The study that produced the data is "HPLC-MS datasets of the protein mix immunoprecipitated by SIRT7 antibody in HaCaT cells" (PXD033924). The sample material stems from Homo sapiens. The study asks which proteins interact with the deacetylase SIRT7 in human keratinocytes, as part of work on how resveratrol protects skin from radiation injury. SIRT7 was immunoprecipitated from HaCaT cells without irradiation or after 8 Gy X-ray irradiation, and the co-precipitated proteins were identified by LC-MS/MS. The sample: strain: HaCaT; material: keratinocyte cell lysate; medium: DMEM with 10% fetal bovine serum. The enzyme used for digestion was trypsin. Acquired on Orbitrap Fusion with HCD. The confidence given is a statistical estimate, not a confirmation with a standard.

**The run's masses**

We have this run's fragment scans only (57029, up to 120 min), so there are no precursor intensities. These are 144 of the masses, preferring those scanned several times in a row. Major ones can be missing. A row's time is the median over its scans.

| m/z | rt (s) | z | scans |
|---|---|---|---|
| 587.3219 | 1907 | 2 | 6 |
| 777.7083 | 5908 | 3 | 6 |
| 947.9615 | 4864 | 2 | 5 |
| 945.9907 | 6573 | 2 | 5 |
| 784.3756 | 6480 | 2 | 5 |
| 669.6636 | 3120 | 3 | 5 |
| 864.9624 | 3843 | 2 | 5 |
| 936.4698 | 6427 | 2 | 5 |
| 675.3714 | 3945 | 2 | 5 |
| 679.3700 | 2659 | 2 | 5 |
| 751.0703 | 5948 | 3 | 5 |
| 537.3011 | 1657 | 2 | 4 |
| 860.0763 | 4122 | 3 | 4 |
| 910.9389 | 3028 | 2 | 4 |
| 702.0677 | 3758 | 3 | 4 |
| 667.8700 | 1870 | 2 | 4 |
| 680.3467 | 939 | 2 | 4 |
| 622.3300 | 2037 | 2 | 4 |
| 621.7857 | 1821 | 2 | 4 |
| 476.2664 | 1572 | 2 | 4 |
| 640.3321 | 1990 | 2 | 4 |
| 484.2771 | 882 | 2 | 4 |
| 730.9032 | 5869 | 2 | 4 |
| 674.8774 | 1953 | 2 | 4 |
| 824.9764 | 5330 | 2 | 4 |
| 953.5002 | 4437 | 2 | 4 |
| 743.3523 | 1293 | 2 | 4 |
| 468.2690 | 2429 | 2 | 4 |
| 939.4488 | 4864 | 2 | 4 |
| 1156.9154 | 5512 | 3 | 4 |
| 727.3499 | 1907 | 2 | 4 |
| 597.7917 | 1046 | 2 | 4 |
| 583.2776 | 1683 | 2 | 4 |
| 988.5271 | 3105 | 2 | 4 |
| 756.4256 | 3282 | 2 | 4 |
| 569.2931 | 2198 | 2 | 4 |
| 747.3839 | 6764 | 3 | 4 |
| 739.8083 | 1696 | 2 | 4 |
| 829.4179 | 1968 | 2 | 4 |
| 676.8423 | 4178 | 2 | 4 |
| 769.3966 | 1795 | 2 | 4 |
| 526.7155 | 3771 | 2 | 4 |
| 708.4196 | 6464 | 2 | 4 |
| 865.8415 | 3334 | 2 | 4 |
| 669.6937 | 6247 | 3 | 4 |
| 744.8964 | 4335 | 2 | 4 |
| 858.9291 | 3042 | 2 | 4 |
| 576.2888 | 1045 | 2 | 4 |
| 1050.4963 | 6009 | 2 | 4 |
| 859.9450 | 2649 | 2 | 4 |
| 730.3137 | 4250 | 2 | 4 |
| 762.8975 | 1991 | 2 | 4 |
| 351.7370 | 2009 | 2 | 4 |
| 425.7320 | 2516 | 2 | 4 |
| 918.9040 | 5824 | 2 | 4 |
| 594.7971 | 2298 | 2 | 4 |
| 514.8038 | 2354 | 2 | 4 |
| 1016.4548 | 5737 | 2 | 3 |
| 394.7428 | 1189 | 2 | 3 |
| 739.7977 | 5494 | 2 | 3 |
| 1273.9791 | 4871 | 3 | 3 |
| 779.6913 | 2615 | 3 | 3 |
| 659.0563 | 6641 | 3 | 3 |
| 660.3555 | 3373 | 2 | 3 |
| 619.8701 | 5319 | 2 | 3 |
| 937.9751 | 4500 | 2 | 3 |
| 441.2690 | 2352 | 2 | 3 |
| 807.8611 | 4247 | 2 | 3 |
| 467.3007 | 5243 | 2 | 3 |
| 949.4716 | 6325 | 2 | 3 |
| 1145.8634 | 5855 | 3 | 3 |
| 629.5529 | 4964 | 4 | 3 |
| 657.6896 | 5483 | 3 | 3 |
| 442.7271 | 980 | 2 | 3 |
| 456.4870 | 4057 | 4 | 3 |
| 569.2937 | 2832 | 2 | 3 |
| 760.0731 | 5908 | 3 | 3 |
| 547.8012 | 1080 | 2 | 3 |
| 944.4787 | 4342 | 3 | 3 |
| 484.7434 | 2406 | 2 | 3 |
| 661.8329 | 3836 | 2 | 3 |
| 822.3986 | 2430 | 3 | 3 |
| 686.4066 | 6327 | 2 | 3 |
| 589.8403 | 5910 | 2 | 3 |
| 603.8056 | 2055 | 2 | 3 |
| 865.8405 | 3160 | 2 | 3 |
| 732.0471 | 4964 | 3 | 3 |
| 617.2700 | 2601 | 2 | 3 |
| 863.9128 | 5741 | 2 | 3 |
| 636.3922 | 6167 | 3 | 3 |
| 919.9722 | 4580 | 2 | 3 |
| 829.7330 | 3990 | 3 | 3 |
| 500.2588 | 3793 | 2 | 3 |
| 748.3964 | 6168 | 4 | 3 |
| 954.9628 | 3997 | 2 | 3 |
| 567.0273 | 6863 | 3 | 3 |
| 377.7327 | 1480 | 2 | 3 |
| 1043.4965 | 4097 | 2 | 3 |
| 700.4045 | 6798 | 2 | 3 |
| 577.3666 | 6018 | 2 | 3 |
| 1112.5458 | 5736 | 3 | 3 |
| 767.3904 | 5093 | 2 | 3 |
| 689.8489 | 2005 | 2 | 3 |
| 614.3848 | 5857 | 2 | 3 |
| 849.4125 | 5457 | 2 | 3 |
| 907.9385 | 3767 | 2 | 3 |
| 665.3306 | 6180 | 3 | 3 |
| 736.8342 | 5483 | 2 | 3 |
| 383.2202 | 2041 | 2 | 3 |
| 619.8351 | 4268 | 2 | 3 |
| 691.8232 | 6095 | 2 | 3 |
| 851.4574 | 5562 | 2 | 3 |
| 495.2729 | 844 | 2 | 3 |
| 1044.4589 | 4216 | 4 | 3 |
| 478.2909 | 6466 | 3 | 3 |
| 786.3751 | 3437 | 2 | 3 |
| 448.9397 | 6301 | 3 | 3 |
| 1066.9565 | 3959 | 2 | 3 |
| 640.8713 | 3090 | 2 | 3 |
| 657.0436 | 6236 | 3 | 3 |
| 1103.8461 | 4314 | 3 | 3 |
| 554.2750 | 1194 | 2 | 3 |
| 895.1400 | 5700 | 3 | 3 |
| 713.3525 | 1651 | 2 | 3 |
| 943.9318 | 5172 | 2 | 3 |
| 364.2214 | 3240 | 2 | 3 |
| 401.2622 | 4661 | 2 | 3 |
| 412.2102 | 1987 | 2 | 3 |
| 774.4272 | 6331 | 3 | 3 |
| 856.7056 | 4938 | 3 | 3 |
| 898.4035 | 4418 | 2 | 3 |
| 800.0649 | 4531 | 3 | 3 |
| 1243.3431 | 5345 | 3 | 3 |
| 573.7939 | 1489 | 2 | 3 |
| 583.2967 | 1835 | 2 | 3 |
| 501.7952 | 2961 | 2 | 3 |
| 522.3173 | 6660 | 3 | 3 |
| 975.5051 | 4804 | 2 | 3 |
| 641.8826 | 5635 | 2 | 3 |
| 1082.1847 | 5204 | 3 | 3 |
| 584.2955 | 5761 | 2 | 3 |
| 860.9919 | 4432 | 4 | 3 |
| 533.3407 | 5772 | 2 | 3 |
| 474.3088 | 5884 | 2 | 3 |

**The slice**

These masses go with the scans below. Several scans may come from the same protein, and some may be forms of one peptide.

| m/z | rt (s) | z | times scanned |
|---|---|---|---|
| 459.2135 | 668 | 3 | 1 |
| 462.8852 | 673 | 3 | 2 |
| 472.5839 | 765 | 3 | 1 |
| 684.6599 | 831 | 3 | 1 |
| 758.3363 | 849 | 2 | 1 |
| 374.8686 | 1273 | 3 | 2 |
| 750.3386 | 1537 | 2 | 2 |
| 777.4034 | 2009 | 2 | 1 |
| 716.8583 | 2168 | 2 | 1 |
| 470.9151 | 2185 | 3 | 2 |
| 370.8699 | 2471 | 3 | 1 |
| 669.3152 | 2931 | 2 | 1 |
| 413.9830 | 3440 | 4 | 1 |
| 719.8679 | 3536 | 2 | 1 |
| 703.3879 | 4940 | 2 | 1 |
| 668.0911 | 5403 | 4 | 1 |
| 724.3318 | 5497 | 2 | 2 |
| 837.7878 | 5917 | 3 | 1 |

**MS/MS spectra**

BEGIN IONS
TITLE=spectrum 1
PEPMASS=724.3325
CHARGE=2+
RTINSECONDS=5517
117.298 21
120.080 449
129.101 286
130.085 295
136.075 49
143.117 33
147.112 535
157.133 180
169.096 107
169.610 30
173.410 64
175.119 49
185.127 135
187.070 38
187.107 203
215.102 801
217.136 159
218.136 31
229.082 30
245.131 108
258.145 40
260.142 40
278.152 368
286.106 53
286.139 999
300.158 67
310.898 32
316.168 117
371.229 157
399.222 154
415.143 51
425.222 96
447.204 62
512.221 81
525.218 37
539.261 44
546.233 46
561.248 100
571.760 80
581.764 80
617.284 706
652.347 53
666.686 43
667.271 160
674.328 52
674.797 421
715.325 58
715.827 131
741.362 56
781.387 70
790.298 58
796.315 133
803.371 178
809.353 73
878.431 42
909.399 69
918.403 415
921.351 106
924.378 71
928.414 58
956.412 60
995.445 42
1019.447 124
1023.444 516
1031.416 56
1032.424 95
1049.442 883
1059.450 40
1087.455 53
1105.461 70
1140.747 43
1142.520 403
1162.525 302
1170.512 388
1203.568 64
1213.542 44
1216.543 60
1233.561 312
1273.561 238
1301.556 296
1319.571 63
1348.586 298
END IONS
Candidate: VDALMDEINFMK, carrying a sodium ion in place of a proton (+21.982 Da) at an undetermined site
Chance of being right: 90%
Fragment annotation:
imm(F): 120.08
y1-H2O: 129.10
y1-NH3: 130.09
y1: 147.11
internal AL-CO: 157.13
internal AL: 185.13
internal DA: 187.07
a2: 187.11
b2: 215.10
internal LM-CO: 217.14
internal LM: 245.13
a3: 258.15
y2-H2O: 260.14
y2: 278.15
b3: 286.14
internal DAL: 300.16
internal ALM: 316.17
a4: 371.23
b4: 399.22
y3: 425.22
y8 2+: 525.22
y4: 539.26
y9 2+: 581.76
y10 2+: 617.28
y5: 652.35
b6: 667.27
y11 2+: 674.80
precursor-H2O 2+: 715.33
precursor-NH3 2+: 715.83
y6: 781.39
b7: 796.32
b8: 909.40
y7: 918.40
a9: 995.45
b9: 1023.44
y8-H2O: 1031.42
y8-NH3: 1032.42
y8: 1049.44
a10: 1142.52
y9: 1162.53
b10: 1170.51
y10-NH3: 1216.54
y10: 1233.56
a11: 1273.56
b11: 1301.56
y11: 1348.59

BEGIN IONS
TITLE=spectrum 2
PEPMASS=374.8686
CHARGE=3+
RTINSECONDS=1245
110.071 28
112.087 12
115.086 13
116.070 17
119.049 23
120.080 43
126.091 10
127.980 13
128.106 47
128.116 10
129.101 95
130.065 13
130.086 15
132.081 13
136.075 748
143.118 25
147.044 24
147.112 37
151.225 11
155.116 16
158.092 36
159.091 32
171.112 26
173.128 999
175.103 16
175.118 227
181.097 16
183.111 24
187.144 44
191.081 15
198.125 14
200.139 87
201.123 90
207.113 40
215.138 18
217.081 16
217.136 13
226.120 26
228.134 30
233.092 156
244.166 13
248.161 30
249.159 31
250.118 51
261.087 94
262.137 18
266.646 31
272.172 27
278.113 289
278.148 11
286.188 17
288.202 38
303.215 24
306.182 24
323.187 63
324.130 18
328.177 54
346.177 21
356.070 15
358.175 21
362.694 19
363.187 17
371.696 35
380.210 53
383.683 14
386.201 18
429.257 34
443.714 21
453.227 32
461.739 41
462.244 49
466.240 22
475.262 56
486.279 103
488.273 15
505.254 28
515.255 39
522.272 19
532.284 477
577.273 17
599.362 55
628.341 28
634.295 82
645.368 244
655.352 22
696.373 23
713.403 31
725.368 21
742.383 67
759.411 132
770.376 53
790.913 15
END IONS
Candidate: SLYNLGGS[Formyl]KR
Chance of being right: 85%
Fragment annotation:
imm(R-NH3): 112.09
imm(Y): 136.08
internal LG-CO: 143.12
y1-NH3: 158.09
internal LG: 171.11
a2: 173.13
y1: 175.12
b2-H2O: 183.11
internal NL-CO: 200.14
b2: 201.12
internal NL: 228.13
internal YN-CO: 250.12
y5 2+: 266.65
internal YN: 278.11
y2-NH3: 286.19
y2: 303.22
y6 2+: 323.19
b3-H2O: 346.18
y7-NH3 2+: 371.70
y7 2+: 380.21
y8-NH3 2+: 453.23
y8 2+: 461.74
y4: 475.26
y5-NH3: 515.26
y5: 532.28
y6-NH3: 628.34
y6: 645.37
y7-NH3: 742.38
y7: 759.41

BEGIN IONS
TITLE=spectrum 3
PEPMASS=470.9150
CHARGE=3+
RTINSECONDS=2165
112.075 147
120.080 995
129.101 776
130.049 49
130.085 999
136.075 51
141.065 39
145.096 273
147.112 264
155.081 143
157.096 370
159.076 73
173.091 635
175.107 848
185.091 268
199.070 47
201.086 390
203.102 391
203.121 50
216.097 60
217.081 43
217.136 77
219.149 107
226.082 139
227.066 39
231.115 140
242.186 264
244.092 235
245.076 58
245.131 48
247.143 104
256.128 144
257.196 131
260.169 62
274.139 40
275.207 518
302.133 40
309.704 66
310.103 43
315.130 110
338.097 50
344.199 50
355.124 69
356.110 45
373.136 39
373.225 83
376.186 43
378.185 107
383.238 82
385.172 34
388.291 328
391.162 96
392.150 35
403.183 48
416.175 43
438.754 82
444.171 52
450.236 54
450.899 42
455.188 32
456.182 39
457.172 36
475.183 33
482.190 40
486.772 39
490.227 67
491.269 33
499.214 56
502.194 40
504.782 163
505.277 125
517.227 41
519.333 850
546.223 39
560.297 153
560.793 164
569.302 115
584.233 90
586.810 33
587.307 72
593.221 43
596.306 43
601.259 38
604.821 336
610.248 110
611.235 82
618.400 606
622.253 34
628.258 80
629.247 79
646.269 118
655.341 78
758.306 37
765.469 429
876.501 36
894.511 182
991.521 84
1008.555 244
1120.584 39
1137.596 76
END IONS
Candidate: TTAENEFVMLKK
Chance of being right: 99%
Fragment annotation:
imm(F): 120.08
y1-H2O: 129.10
y1-NH3: 130.09
internal TA-CO: 145.10
y1: 147.11
internal TA-H2O: 155.08
internal TA: 173.09
a2: 175.11
b2-H2O: 185.09
internal AE: 201.09
b2: 203.10
internal VM-CO: 203.12
internal EN-CO: 216.10
internal ML-CO: 217.14
internal FV-CO: 219.15
internal EN-H2O: 226.08
internal VM: 231.12
internal LK: 242.19
internal EN: 244.09
internal ML: 245.13
internal FV: 247.14
b3-H2O: 256.13
y2-H2O: 257.20
y4 2+: 260.17
b3: 274.14
y2: 275.21
internal TAE: 302.13
y5 2+: 309.70
internal AEN: 315.13
internal VML: 344.20
internal ENE-H2O: 355.12
internal ENE: 373.14
internal MLK: 373.23
internal EFV: 376.19
internal FVM: 378.19
y6 2+: 383.24
b4-H2O: 385.17
y3: 388.29
internal NEF: 391.16
b4: 403.18
internal TAEN: 416.18
y7-H2O 2+: 438.75
internal AENE: 444.17
internal NEFV: 490.23
internal FVML: 491.27
b5-H2O: 499.21
y8 2+: 504.78
b5: 517.23
y4: 519.33
y9-H2O 2+: 560.30
y9-NH3 2+: 560.79
y9 2+: 569.30
y10-NH3 2+: 596.31
y10 2+: 604.82
y5: 618.40
b6-H2O: 628.26
b6-NH3: 629.25
b6: 646.27
y11 2+: 655.34
y6: 765.47
y7-H2O: 876.50
y7: 894.51
y8-NH3: 991.52
y8: 1008.56
y9: 1137.60

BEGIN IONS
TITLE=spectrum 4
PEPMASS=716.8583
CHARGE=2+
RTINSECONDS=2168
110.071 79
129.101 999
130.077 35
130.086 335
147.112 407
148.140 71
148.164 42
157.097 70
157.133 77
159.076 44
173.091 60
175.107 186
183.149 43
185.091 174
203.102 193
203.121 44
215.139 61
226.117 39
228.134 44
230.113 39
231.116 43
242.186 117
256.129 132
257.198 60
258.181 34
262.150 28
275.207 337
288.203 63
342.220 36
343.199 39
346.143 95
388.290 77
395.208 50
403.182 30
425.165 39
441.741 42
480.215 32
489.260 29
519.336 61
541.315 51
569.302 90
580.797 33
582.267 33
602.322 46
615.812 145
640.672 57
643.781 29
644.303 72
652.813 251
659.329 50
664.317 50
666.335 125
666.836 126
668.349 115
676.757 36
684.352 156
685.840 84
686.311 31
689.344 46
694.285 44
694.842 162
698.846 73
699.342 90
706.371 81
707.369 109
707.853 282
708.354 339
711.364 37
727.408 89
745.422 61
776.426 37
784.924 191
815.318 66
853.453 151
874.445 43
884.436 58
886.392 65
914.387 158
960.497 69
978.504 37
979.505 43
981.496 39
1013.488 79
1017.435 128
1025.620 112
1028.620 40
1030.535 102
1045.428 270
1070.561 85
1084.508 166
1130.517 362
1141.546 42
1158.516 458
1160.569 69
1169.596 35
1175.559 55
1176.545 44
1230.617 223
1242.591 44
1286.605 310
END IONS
Compared with scan 3, this peptide measures about 21.98 Da heavier. Shared peaks include scan 3's b2, b4, y1, y2, y3 and y4. Moved by the same mass, divided by the ion's charge: scan 3's y8 to 1030.54, y10 2+ to 615.81, y11 2+ to 666.34.
Candidate: TTAENEFVMLKK with a sodium ion in place of a proton (+21.982 Da); the site is not settled
Chance of being right: 90%
Fragment annotation:
y1-H2O: 129.10
y1-NH3: 130.09
y1: 147.11
internal TA: 173.09
a2: 175.11
b2-H2O: 185.09
b2: 203.10
internal VM-CO: 203.12
internal VM: 231.12
internal LK: 242.19
b3-H2O: 256.13
y2-H2O: 257.20
y2-NH3: 258.18
y2: 275.21
y3: 388.29
b4: 403.18
y4: 519.34
y10 2+: 615.81
y11 2+: 666.34
y11 2+ M+1: 666.84
precursor-H2O 2+: 707.85
precursor-H2O 2+ M+1: 708.35
b7: 815.32
a8: 886.39
b8: 914.39
a9: 1017.44
y8: 1030.54
b9: 1045.43
a10: 1130.52
b10: 1158.52
y10: 1230.62
b11: 1286.61

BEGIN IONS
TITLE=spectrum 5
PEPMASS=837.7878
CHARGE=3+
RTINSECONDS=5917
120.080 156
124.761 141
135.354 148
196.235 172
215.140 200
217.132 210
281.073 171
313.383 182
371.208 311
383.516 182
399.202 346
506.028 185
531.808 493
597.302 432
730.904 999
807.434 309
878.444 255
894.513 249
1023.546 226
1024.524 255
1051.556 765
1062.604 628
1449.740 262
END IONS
Candidate: RPEVDPLPFPGPFPAGPLAVAGGPR
Chance of being right: 60%
Fragment annotation:
imm(F): 120.08
internal PFPG: 399.20
y12 2+: 531.81
b5: 597.30
y16 2+: 730.90
b7: 807.43
y10: 894.51
b9: 1051.56
y12: 1062.60
b13: 1449.74

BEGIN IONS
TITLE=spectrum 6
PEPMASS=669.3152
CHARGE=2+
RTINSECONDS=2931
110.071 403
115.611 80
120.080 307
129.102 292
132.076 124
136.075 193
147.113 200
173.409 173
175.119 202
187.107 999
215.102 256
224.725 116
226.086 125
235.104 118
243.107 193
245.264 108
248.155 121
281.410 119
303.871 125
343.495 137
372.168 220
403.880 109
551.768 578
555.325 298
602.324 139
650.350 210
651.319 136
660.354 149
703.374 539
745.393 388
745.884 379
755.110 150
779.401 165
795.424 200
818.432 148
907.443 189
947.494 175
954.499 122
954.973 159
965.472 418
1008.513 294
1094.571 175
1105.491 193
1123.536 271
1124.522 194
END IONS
Candidate: DVDTQEFNLEK
Chance of being right: 99%
Fragment annotation:
imm(F): 120.08
y1-H2O: 129.10
y1: 147.11
a2: 187.11
b2: 215.10
y5: 650.35
y6: 779.40
y7: 907.44
y8: 1008.51
y9: 1123.54

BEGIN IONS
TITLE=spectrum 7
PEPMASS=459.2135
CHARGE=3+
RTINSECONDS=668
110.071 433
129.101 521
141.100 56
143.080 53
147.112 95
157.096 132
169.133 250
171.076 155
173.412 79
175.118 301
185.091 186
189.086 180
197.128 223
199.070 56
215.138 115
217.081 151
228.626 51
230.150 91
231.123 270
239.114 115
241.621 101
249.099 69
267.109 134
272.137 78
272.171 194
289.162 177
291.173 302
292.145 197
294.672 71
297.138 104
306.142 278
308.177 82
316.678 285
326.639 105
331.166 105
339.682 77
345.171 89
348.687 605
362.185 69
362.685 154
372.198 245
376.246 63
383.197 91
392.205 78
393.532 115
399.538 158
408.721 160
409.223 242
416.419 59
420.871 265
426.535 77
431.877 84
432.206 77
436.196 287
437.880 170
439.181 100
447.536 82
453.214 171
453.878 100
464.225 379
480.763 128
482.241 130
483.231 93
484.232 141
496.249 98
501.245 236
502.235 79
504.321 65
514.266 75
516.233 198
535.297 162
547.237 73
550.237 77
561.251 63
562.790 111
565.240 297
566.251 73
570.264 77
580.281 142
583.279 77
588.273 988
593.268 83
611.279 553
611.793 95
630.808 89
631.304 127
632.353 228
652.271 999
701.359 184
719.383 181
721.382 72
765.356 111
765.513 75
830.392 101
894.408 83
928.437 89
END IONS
Candidate: N[Deamidated]TKHEISEM[Oxidation]NR
Chance of being right: 99%
Fragment annotation:
imm(H): 110.07
y1: 175.12
a2: 189.09
b2-H2O: 199.07
b2: 217.08
b4 2+: 241.62
y2-NH3: 272.14
y2: 289.16
b5-H2O 2+: 297.14
b5 2+: 306.14
y5 2+: 326.64
b3: 345.17
b6 2+: 362.69
y3-CH4SO: 372.20
y10 3+: 420.87
y3: 436.20
precursor-CH4SO 3+: 437.88
precursor-H2O 3+: 453.21
b4-H2O: 464.23
b4: 482.24
y8-CH4SO 2+: 484.23
internal TKHE: 496.25
y4-CH4SO: 501.25
y8 2+: 516.23
y4-H2O: 547.24
y4: 565.24
y9 2+: 580.28
a5: 583.28
y5-CH4SO: 588.27
b5-H2O: 593.27
b5: 611.28
y10 2+: 630.81
y10 2+ M+1: 631.30
y5: 652.27
y6-CH4SO: 701.36
y6: 765.36
y7: 894.41

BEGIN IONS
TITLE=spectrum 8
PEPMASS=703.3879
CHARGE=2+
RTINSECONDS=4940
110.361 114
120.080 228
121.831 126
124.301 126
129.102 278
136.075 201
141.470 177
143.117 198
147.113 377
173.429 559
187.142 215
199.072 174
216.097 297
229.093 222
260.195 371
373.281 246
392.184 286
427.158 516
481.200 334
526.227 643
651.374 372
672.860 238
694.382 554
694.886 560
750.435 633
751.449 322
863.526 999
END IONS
Candidate: QSNNVLVYDLLK
Chance of being right: 99%
Fragment annotation:
y1-H2O: 129.10
imm(Y): 136.08
y1: 147.11
b2-NH3: 199.07
b2: 216.10
internal NN: 229.09
y2: 260.20
y3: 373.28
internal YDL: 392.18
b4-NH3: 427.16
b5-NH3: 526.23
y5: 651.37
precursor-H2O 2+: 694.38
precursor-NH3 2+: 694.89
y6: 750.44
y7: 863.53

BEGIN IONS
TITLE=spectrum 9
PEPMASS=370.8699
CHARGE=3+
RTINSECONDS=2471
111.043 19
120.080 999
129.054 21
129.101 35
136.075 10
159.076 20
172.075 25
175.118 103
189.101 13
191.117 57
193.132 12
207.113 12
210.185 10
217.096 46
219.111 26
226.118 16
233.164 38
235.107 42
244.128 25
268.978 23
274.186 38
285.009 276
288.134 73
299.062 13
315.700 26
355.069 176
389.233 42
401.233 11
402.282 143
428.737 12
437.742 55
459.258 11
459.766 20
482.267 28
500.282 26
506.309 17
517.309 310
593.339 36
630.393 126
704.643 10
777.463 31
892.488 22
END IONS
Candidate: FAS[Formyl]FIDKVR
Chance of being right: 90%
Fragment annotation:
imm(F): 120.08
y1: 175.12
a2: 191.12
y3-NH3 2+: 193.13
b2: 219.11
internal DK: 244.13
y2: 274.19
y5 2+: 315.70
y6 2+: 389.23
y3: 402.28
y7-H2O 2+: 437.74
y8 2+: 482.27
y4-NH3: 500.28
y4: 517.31
y5: 630.39
y6: 777.46
y7: 892.49

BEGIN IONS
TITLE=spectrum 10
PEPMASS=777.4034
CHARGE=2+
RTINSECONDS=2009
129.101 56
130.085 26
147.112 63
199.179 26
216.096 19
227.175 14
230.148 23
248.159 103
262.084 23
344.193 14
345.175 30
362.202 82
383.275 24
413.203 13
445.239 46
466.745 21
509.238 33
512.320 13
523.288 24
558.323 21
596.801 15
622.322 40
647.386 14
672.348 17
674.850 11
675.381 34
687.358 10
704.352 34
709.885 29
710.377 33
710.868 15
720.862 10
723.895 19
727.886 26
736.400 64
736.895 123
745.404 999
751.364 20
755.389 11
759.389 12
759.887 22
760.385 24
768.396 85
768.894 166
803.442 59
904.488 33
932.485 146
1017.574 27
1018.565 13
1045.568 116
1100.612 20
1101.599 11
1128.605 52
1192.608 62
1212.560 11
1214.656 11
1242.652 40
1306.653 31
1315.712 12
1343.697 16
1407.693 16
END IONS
Candidate: LLREYQELM[Oxidation]NTK
Chance of being right: 99%
Fragment annotation:
y1-H2O: 129.10
y1-NH3: 130.09
y1: 147.11
a2: 199.18
internal NT: 216.10
b2: 227.18
y2-H2O: 230.15
y2: 248.16
internal M[Oxidation]N: 262.08
y3-H2O: 344.19
y3-NH3: 345.18
y3: 362.20
b3: 383.28
y4-CH4SO: 445.24
b7 2+: 466.75
y4: 509.24
b4: 512.32
b8 2+: 523.29
y5-CH4SO: 558.32
b9 2+: 596.80
y5: 622.32
a5: 647.39
b5: 675.38
b11 2+: 704.35
y11 2+: 720.86
precursor-CH4SO 2+: 745.40
y6: 751.36
precursor-H2O 2+: 768.40
precursor-NH3 2+: 768.89
b6: 803.44
a7: 904.49
b7: 932.49
a8: 1017.57
b8: 1045.57
b9-CH4SO: 1128.61
b9: 1192.61
b10-CH4SO: 1242.65
b10: 1306.65
b11-CH4SO: 1343.70
b11: 1407.69

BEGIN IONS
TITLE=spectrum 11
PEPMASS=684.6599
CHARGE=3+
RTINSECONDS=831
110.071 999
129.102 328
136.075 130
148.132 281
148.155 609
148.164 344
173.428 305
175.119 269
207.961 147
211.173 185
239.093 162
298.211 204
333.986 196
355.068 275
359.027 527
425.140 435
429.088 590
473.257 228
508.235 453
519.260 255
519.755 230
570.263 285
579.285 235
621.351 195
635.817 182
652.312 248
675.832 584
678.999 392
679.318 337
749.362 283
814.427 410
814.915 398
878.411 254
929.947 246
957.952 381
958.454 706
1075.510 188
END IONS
Candidate: HGDDLRNTKHEISEMNR
Chance of being right: 90%
Fragment annotation:
imm(H): 110.07
y1: 175.12
b4: 425.14
y8 2+: 508.24
b9 2+: 519.26
b10-NH3 2+: 579.29
b11 2+: 652.31
y6: 749.36
y13 2+: 814.43
y7: 878.41
y16 2+: 957.95
y16 2+ M+1: 958.45

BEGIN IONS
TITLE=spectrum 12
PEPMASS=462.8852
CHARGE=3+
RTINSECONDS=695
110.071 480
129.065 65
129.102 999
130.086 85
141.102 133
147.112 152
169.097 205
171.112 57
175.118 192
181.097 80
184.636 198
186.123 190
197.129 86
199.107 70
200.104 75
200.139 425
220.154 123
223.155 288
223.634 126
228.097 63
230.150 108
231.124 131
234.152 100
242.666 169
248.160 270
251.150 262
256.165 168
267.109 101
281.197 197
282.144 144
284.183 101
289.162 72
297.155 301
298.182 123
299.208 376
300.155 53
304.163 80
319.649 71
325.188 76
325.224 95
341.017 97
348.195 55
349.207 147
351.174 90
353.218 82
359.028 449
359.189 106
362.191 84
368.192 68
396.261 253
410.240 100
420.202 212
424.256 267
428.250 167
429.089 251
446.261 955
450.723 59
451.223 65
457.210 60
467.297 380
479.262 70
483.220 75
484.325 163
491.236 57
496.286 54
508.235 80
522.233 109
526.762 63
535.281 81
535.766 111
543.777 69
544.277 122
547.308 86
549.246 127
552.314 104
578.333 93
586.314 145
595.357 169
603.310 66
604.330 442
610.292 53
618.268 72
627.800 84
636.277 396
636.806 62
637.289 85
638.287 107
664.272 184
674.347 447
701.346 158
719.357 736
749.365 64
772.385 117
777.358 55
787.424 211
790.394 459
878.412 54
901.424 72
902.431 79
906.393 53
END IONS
Candidate: NT[Formyl]KHEISEMNR
Chance of being right: 25%
Also possible: NTK[Formyl]HEISEMNR 10%
Fragment annotation (top candidate):
imm(H): 110.07
y1: 175.12
y2: 289.16
b5 2+: 319.65
y3: 420.20
precursor-NH3 3+: 457.21
b4-H2O: 491.24
y8 2+: 508.24
y4: 549.25
a5: 610.29
y5-H2O: 618.27
y10-H2O 2+: 627.80
y5: 636.28
y10 2+: 636.81
b5: 638.29
y6: 749.37
y7: 878.41

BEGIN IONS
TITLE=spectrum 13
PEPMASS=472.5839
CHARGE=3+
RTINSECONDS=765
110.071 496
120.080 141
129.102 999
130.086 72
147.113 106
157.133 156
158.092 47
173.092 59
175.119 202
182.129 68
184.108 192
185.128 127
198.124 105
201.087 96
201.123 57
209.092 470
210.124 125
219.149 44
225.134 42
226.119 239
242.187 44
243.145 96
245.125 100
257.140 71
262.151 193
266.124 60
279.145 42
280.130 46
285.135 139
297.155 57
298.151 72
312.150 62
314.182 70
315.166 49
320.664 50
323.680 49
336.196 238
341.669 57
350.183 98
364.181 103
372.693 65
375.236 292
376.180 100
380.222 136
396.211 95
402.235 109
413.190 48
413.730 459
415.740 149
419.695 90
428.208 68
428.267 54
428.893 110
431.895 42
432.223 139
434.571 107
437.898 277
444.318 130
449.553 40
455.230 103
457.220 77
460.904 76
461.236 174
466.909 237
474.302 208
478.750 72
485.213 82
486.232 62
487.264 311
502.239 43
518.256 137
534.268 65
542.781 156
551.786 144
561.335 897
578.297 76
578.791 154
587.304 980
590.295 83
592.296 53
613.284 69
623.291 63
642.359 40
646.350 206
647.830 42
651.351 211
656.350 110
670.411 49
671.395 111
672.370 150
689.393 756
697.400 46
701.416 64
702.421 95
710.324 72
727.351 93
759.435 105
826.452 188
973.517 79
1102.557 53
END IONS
Candidate: NKAEFHQSVISR
Chance of being right: 99%
Fragment annotation:
imm(H): 110.07
imm(F): 120.08
y1-NH3: 158.09
internal AE-CO: 173.09
y1: 175.12
internal AE: 201.09
internal IS: 201.12
b2-H2O: 225.13
b2-NH3: 226.12
b2: 243.15
y2-NH3: 245.13
internal FH-CO: 257.14
y2: 262.15
internal HQ: 266.12
internal FH: 285.14
b3-NH3: 297.16
b3: 314.18
internal QSV: 315.17
y6-H2O 2+: 336.20
b6 2+: 364.18
y3: 375.24
internal FHQ: 413.19
y7 2+: 413.73
b7-NH3 2+: 419.70
b7 2+: 428.21
y11 3+: 434.57
precursor-NH3 3+: 466.91
y4: 474.30
y8-NH3 2+: 478.75
internal AEFH: 485.21
y8 2+: 487.26
y9-H2O 2+: 542.78
y9 2+: 551.79
y5: 561.34
y10-H2O 2+: 578.30
y10-NH3 2+: 578.79
y10 2+: 587.30
b5: 590.30
y11 2+: 651.35
y6-NH3: 672.37
y6: 689.39
b6-NH3: 710.32
b6: 727.35
y7: 826.45
y8: 973.52
y9: 1102.56

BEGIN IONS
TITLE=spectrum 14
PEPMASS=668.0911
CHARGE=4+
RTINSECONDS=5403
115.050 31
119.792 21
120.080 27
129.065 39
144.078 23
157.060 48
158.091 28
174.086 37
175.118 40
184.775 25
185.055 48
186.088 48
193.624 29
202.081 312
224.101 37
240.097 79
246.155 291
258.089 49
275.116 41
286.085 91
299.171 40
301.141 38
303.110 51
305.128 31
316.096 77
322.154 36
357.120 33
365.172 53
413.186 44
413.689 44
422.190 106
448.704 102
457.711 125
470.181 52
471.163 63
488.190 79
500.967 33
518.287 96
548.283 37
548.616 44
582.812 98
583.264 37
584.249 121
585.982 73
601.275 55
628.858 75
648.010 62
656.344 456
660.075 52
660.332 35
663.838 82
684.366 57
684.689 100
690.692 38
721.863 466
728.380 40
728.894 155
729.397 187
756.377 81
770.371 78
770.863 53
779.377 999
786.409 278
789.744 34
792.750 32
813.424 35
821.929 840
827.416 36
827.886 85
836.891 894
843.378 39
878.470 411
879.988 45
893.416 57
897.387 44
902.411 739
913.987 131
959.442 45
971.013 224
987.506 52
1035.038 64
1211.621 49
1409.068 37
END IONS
Candidate: QC[+71.0371]ANLQNAIADAEQRGELALKDAR
Chance of being right: 90%
Fragment annotation:
y1-NH3: 158.09
y1: 175.12
y2: 246.16
a2: 275.12
b2-NH3: 286.09
internal ANL: 299.17
b2: 303.11
b3-NH3: 357.12
b4-H2O: 470.18
b4-NH3: 471.16
b4: 488.19
y15 3+: 548.28
y15 3+ M+1: 548.62
b5-H2O: 583.26
b5-NH3: 584.25
y16 3+: 585.98
b5: 601.28
y11 2+: 628.86
precursor-NH3 4+: 663.84
y12-H2O 2+: 684.37
y13 2+: 728.89
y13 2+ M+1: 729.40
y14 2+: 786.41
y22 3+: 789.74
y15-NH3 2+: 813.42
y15 2+: 821.93
b7: 843.38
y16 2+: 878.47
b8-NH3: 897.39
y17 2+: 913.99
y18 2+: 971.01
y19 2+: 1035.04

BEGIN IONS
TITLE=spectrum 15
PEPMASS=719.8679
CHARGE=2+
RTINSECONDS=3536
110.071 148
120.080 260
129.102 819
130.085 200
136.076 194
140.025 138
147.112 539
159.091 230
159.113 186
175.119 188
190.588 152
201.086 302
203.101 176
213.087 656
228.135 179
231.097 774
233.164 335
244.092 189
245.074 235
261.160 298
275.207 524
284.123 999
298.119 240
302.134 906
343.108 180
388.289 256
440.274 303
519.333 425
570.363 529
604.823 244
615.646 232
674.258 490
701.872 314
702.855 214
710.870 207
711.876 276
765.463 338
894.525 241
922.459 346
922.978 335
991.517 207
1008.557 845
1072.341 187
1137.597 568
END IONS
Compared with scan 3, this peptide measures about 28.00 Da heavier. The peaks in common include that scan's y2, y3, y4, y6, y7, y8, y9 and y10 2+. Moved by the same mass: that scan's b2 to 231.10, b3 to 302.13, b6 to 674.26.
Candidate: [Formyl]-TTAENEFVMLKK
Chance of being right: 65%
Also possible: T[Formyl]TAENEFVMLKK 10%; TT[Formyl]AENEFVMLKK 10%
Fragment annotation (top candidate):
imm(F): 120.08
y1-H2O: 129.10
y1-NH3: 130.09
y1: 147.11
internal AE: 201.09
a2: 203.10
b2-H2O: 213.09
b2: 231.10
internal EN: 244.09
y2: 275.21
b3-H2O: 284.12
b3: 302.13
y3: 388.29
y4: 519.33
y10 2+: 604.82
b6: 674.26
precursor-H2O 2+: 710.87
y6: 765.46
y7: 894.53
y8-NH3: 991.52
y8: 1008.56
y9: 1137.60

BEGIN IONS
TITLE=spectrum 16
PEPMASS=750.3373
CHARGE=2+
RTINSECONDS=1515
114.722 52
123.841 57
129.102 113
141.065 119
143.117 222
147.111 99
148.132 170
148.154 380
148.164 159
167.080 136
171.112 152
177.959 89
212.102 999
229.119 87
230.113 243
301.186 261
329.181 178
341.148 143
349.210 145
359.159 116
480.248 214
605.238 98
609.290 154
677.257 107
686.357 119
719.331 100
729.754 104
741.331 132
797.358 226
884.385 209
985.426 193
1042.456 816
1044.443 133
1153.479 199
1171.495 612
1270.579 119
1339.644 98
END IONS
Candidate: GTAVEGTSGMEMTTK
Chance of being right: 99%
Fragment annotation:
y1-H2O: 129.10
b2-H2O: 141.07
internal AV-CO: 143.12
y1: 147.11
internal AV: 171.11
b3-H2O: 212.10
internal VE: 229.12
b3: 230.11
a4: 301.19
b4: 329.18
y3: 349.21
y4: 480.25
y5: 609.29
precursor-H2O 2+: 741.33
y7: 797.36
y8: 884.39
y9: 985.43
y10: 1042.46
y11-H2O: 1153.48
y11: 1171.50
y12: 1270.58

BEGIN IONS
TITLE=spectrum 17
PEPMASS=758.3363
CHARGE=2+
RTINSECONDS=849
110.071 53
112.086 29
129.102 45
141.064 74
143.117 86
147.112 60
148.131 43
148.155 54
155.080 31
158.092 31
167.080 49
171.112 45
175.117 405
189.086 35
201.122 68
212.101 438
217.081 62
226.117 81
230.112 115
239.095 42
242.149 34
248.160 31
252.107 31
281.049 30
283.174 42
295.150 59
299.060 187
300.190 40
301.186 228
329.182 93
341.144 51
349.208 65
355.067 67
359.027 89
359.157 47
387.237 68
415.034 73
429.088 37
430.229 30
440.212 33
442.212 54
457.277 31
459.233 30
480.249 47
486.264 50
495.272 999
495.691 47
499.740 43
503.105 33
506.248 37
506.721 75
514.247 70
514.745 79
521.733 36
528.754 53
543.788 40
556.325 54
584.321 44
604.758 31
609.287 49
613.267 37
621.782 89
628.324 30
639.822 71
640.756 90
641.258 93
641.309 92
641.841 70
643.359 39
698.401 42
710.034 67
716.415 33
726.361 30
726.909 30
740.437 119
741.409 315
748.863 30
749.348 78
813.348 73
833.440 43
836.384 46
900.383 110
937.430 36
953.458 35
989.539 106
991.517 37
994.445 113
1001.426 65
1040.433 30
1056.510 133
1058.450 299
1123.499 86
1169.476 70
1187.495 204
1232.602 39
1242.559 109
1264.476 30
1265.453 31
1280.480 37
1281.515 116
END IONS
Relative to scan 16, the neutral mass is about 16.00 Da heavier. The peaks in common include scan 16's b3, b4, y1, y3, y4 and y5. Moved by the same mass: scan 16's y7 to 813.35, y8 to 900.38, y9 to 1001.43, y10 to 1058.45, y11 to 1187.50.
Candidate: GTAVEGTSGM[Oxidation]EMTTK
Chance of being right: 99%
Fragment annotation:
y1-H2O: 129.10
b2-H2O: 141.06
y1: 147.11
b3-H2O: 212.10
b3: 230.11
y2: 248.16
a4: 301.19
b4: 329.18
y3: 349.21
b5-H2O: 440.21
y4: 480.25
y5: 609.29
y7-CH4SO: 749.35
y7: 813.35
y8-CH4SO: 836.38
y8: 900.38
y9-CH4SO: 937.43
y10-CH4SO: 994.45
y9: 1001.43
y10-H2O: 1040.43
y10: 1058.45
y11-CH4SO: 1123.50
y11-H2O: 1169.48
y11: 1187.50

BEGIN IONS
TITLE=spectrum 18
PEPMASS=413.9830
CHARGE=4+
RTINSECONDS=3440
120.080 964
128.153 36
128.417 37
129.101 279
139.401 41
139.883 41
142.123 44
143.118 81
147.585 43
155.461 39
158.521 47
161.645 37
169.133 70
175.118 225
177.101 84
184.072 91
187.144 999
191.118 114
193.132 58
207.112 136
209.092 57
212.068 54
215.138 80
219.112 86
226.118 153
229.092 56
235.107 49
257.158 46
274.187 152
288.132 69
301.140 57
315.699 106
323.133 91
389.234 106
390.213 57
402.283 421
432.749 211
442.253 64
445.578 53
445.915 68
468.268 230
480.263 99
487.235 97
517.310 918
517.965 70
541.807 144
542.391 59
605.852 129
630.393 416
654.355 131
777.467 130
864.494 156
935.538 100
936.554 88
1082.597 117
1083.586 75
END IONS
Compared with scan 9, the neutral mass is about 542.32 Da heavier. Shared peaks include scan 9's y1, y2, y3, y4, y5, y5 2+, y6 and y6 2+.
Candidate: TLNNKFASFIDKVR
Chance of being right: 99%
Fragment annotation:
imm(F): 120.08
y1: 175.12
a2: 187.14
internal FA-CO: 191.12
y3-NH3 2+: 193.13
internal SF-CO: 207.11
b2: 215.14
internal FA: 219.11
internal NN: 229.09
internal SF: 235.11
y2-NH3: 257.16
y2: 274.19
y5 2+: 315.70
y6 2+: 389.23
internal NKF: 390.21
y3: 402.28
y7 2+: 432.75
y11 3+: 442.25
y8 2+: 468.27
y12 3+: 480.26
y4: 517.31
y13 3+: 517.97
y9 2+: 541.81
y10 2+: 605.85
y5: 630.39
y11-NH3 2+: 654.36
y6: 777.47
y7: 864.49
y8: 935.54
y9: 1082.60

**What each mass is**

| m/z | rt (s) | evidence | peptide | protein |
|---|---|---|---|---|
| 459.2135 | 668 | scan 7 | N[Deamidated]TKHEISEM[Oxidation]NR | KRT5 (or a close relative) |
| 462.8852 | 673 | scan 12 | NT[Formyl]KHEISEMNR (only a guess) | KRT5 (or a close relative), if the peptide is right |
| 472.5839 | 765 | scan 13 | NKAEFHQSVISR | DSG3 |
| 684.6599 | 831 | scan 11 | HGDDLRNTKHEISEMNR | KRT5 (or a close relative) |
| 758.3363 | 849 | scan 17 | GTAVEGTSGM[Oxidation]EMTTK | DSG3 |
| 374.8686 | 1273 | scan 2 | SLYNLGGS[Formyl]KR | KRT5 (or a close relative) |
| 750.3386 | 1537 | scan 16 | GTAVEGTSGMEMTTK | DSG3 |
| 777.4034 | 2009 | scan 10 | LLREYQELM[Oxidation]NTK | KRT5 (or a close relative) |
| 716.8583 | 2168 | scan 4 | TTAENEFVMLKK and a sodium ion in place of a proton (+21.982 Da), position not fixed by the fragments | KRT5 (or a close relative) |
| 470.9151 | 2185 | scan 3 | TTAENEFVMLKK | KRT5 (or a close relative) |
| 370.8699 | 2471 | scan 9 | FAS[Formyl]FIDKVR | KRT5 (or a close relative) |
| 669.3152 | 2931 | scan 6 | DVDTQEFNLEK | FSAF1 |
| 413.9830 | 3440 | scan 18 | TLNNKFASFIDKVR | KRT5 (or a close relative) |
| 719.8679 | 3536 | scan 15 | [Formyl]-TTAENEFVMLKK (site uncertain) | KRT5 (or a close relative) |
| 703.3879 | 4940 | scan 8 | QSNNVLVYDLLK | MPHOSPH8 |
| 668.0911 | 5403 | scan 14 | QC[+71.0371]ANLQNAIADAEQRGELALKDAR | KRT5 (or a close relative) |
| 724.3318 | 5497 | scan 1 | VDALMDEINFMK, carrying a sodium ion in place of a proton (+21.982 Da) at an undetermined site | KRT5 (or a close relative) |
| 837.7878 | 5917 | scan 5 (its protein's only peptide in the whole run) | RPEVDPLPFPGPFPAGPLAVAGGPR (uncertain) | ESRRA, if the peptide is right (rests on one peptide) |

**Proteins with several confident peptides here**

- Scans 1, 2, 3, 4, 7, 9, 10, 11, 14, 15 and 18: 9 peptides of Keratin, type II cytoskeletal 5 (KRT5, P13647). These scans cover residues 64-73, 174-187, 266-277, 293-304, 375-391, 406-429 and 449-460 of its 590 residues. 2 of the peptides could also come from a close relative. Scan 12 may belong here too.
- Scans 13, 16 and 17: 2 peptides of Desmoglein-3 (DSG3, P32926). These scans cover residues 351-362 and 710-724 of its 999 residues.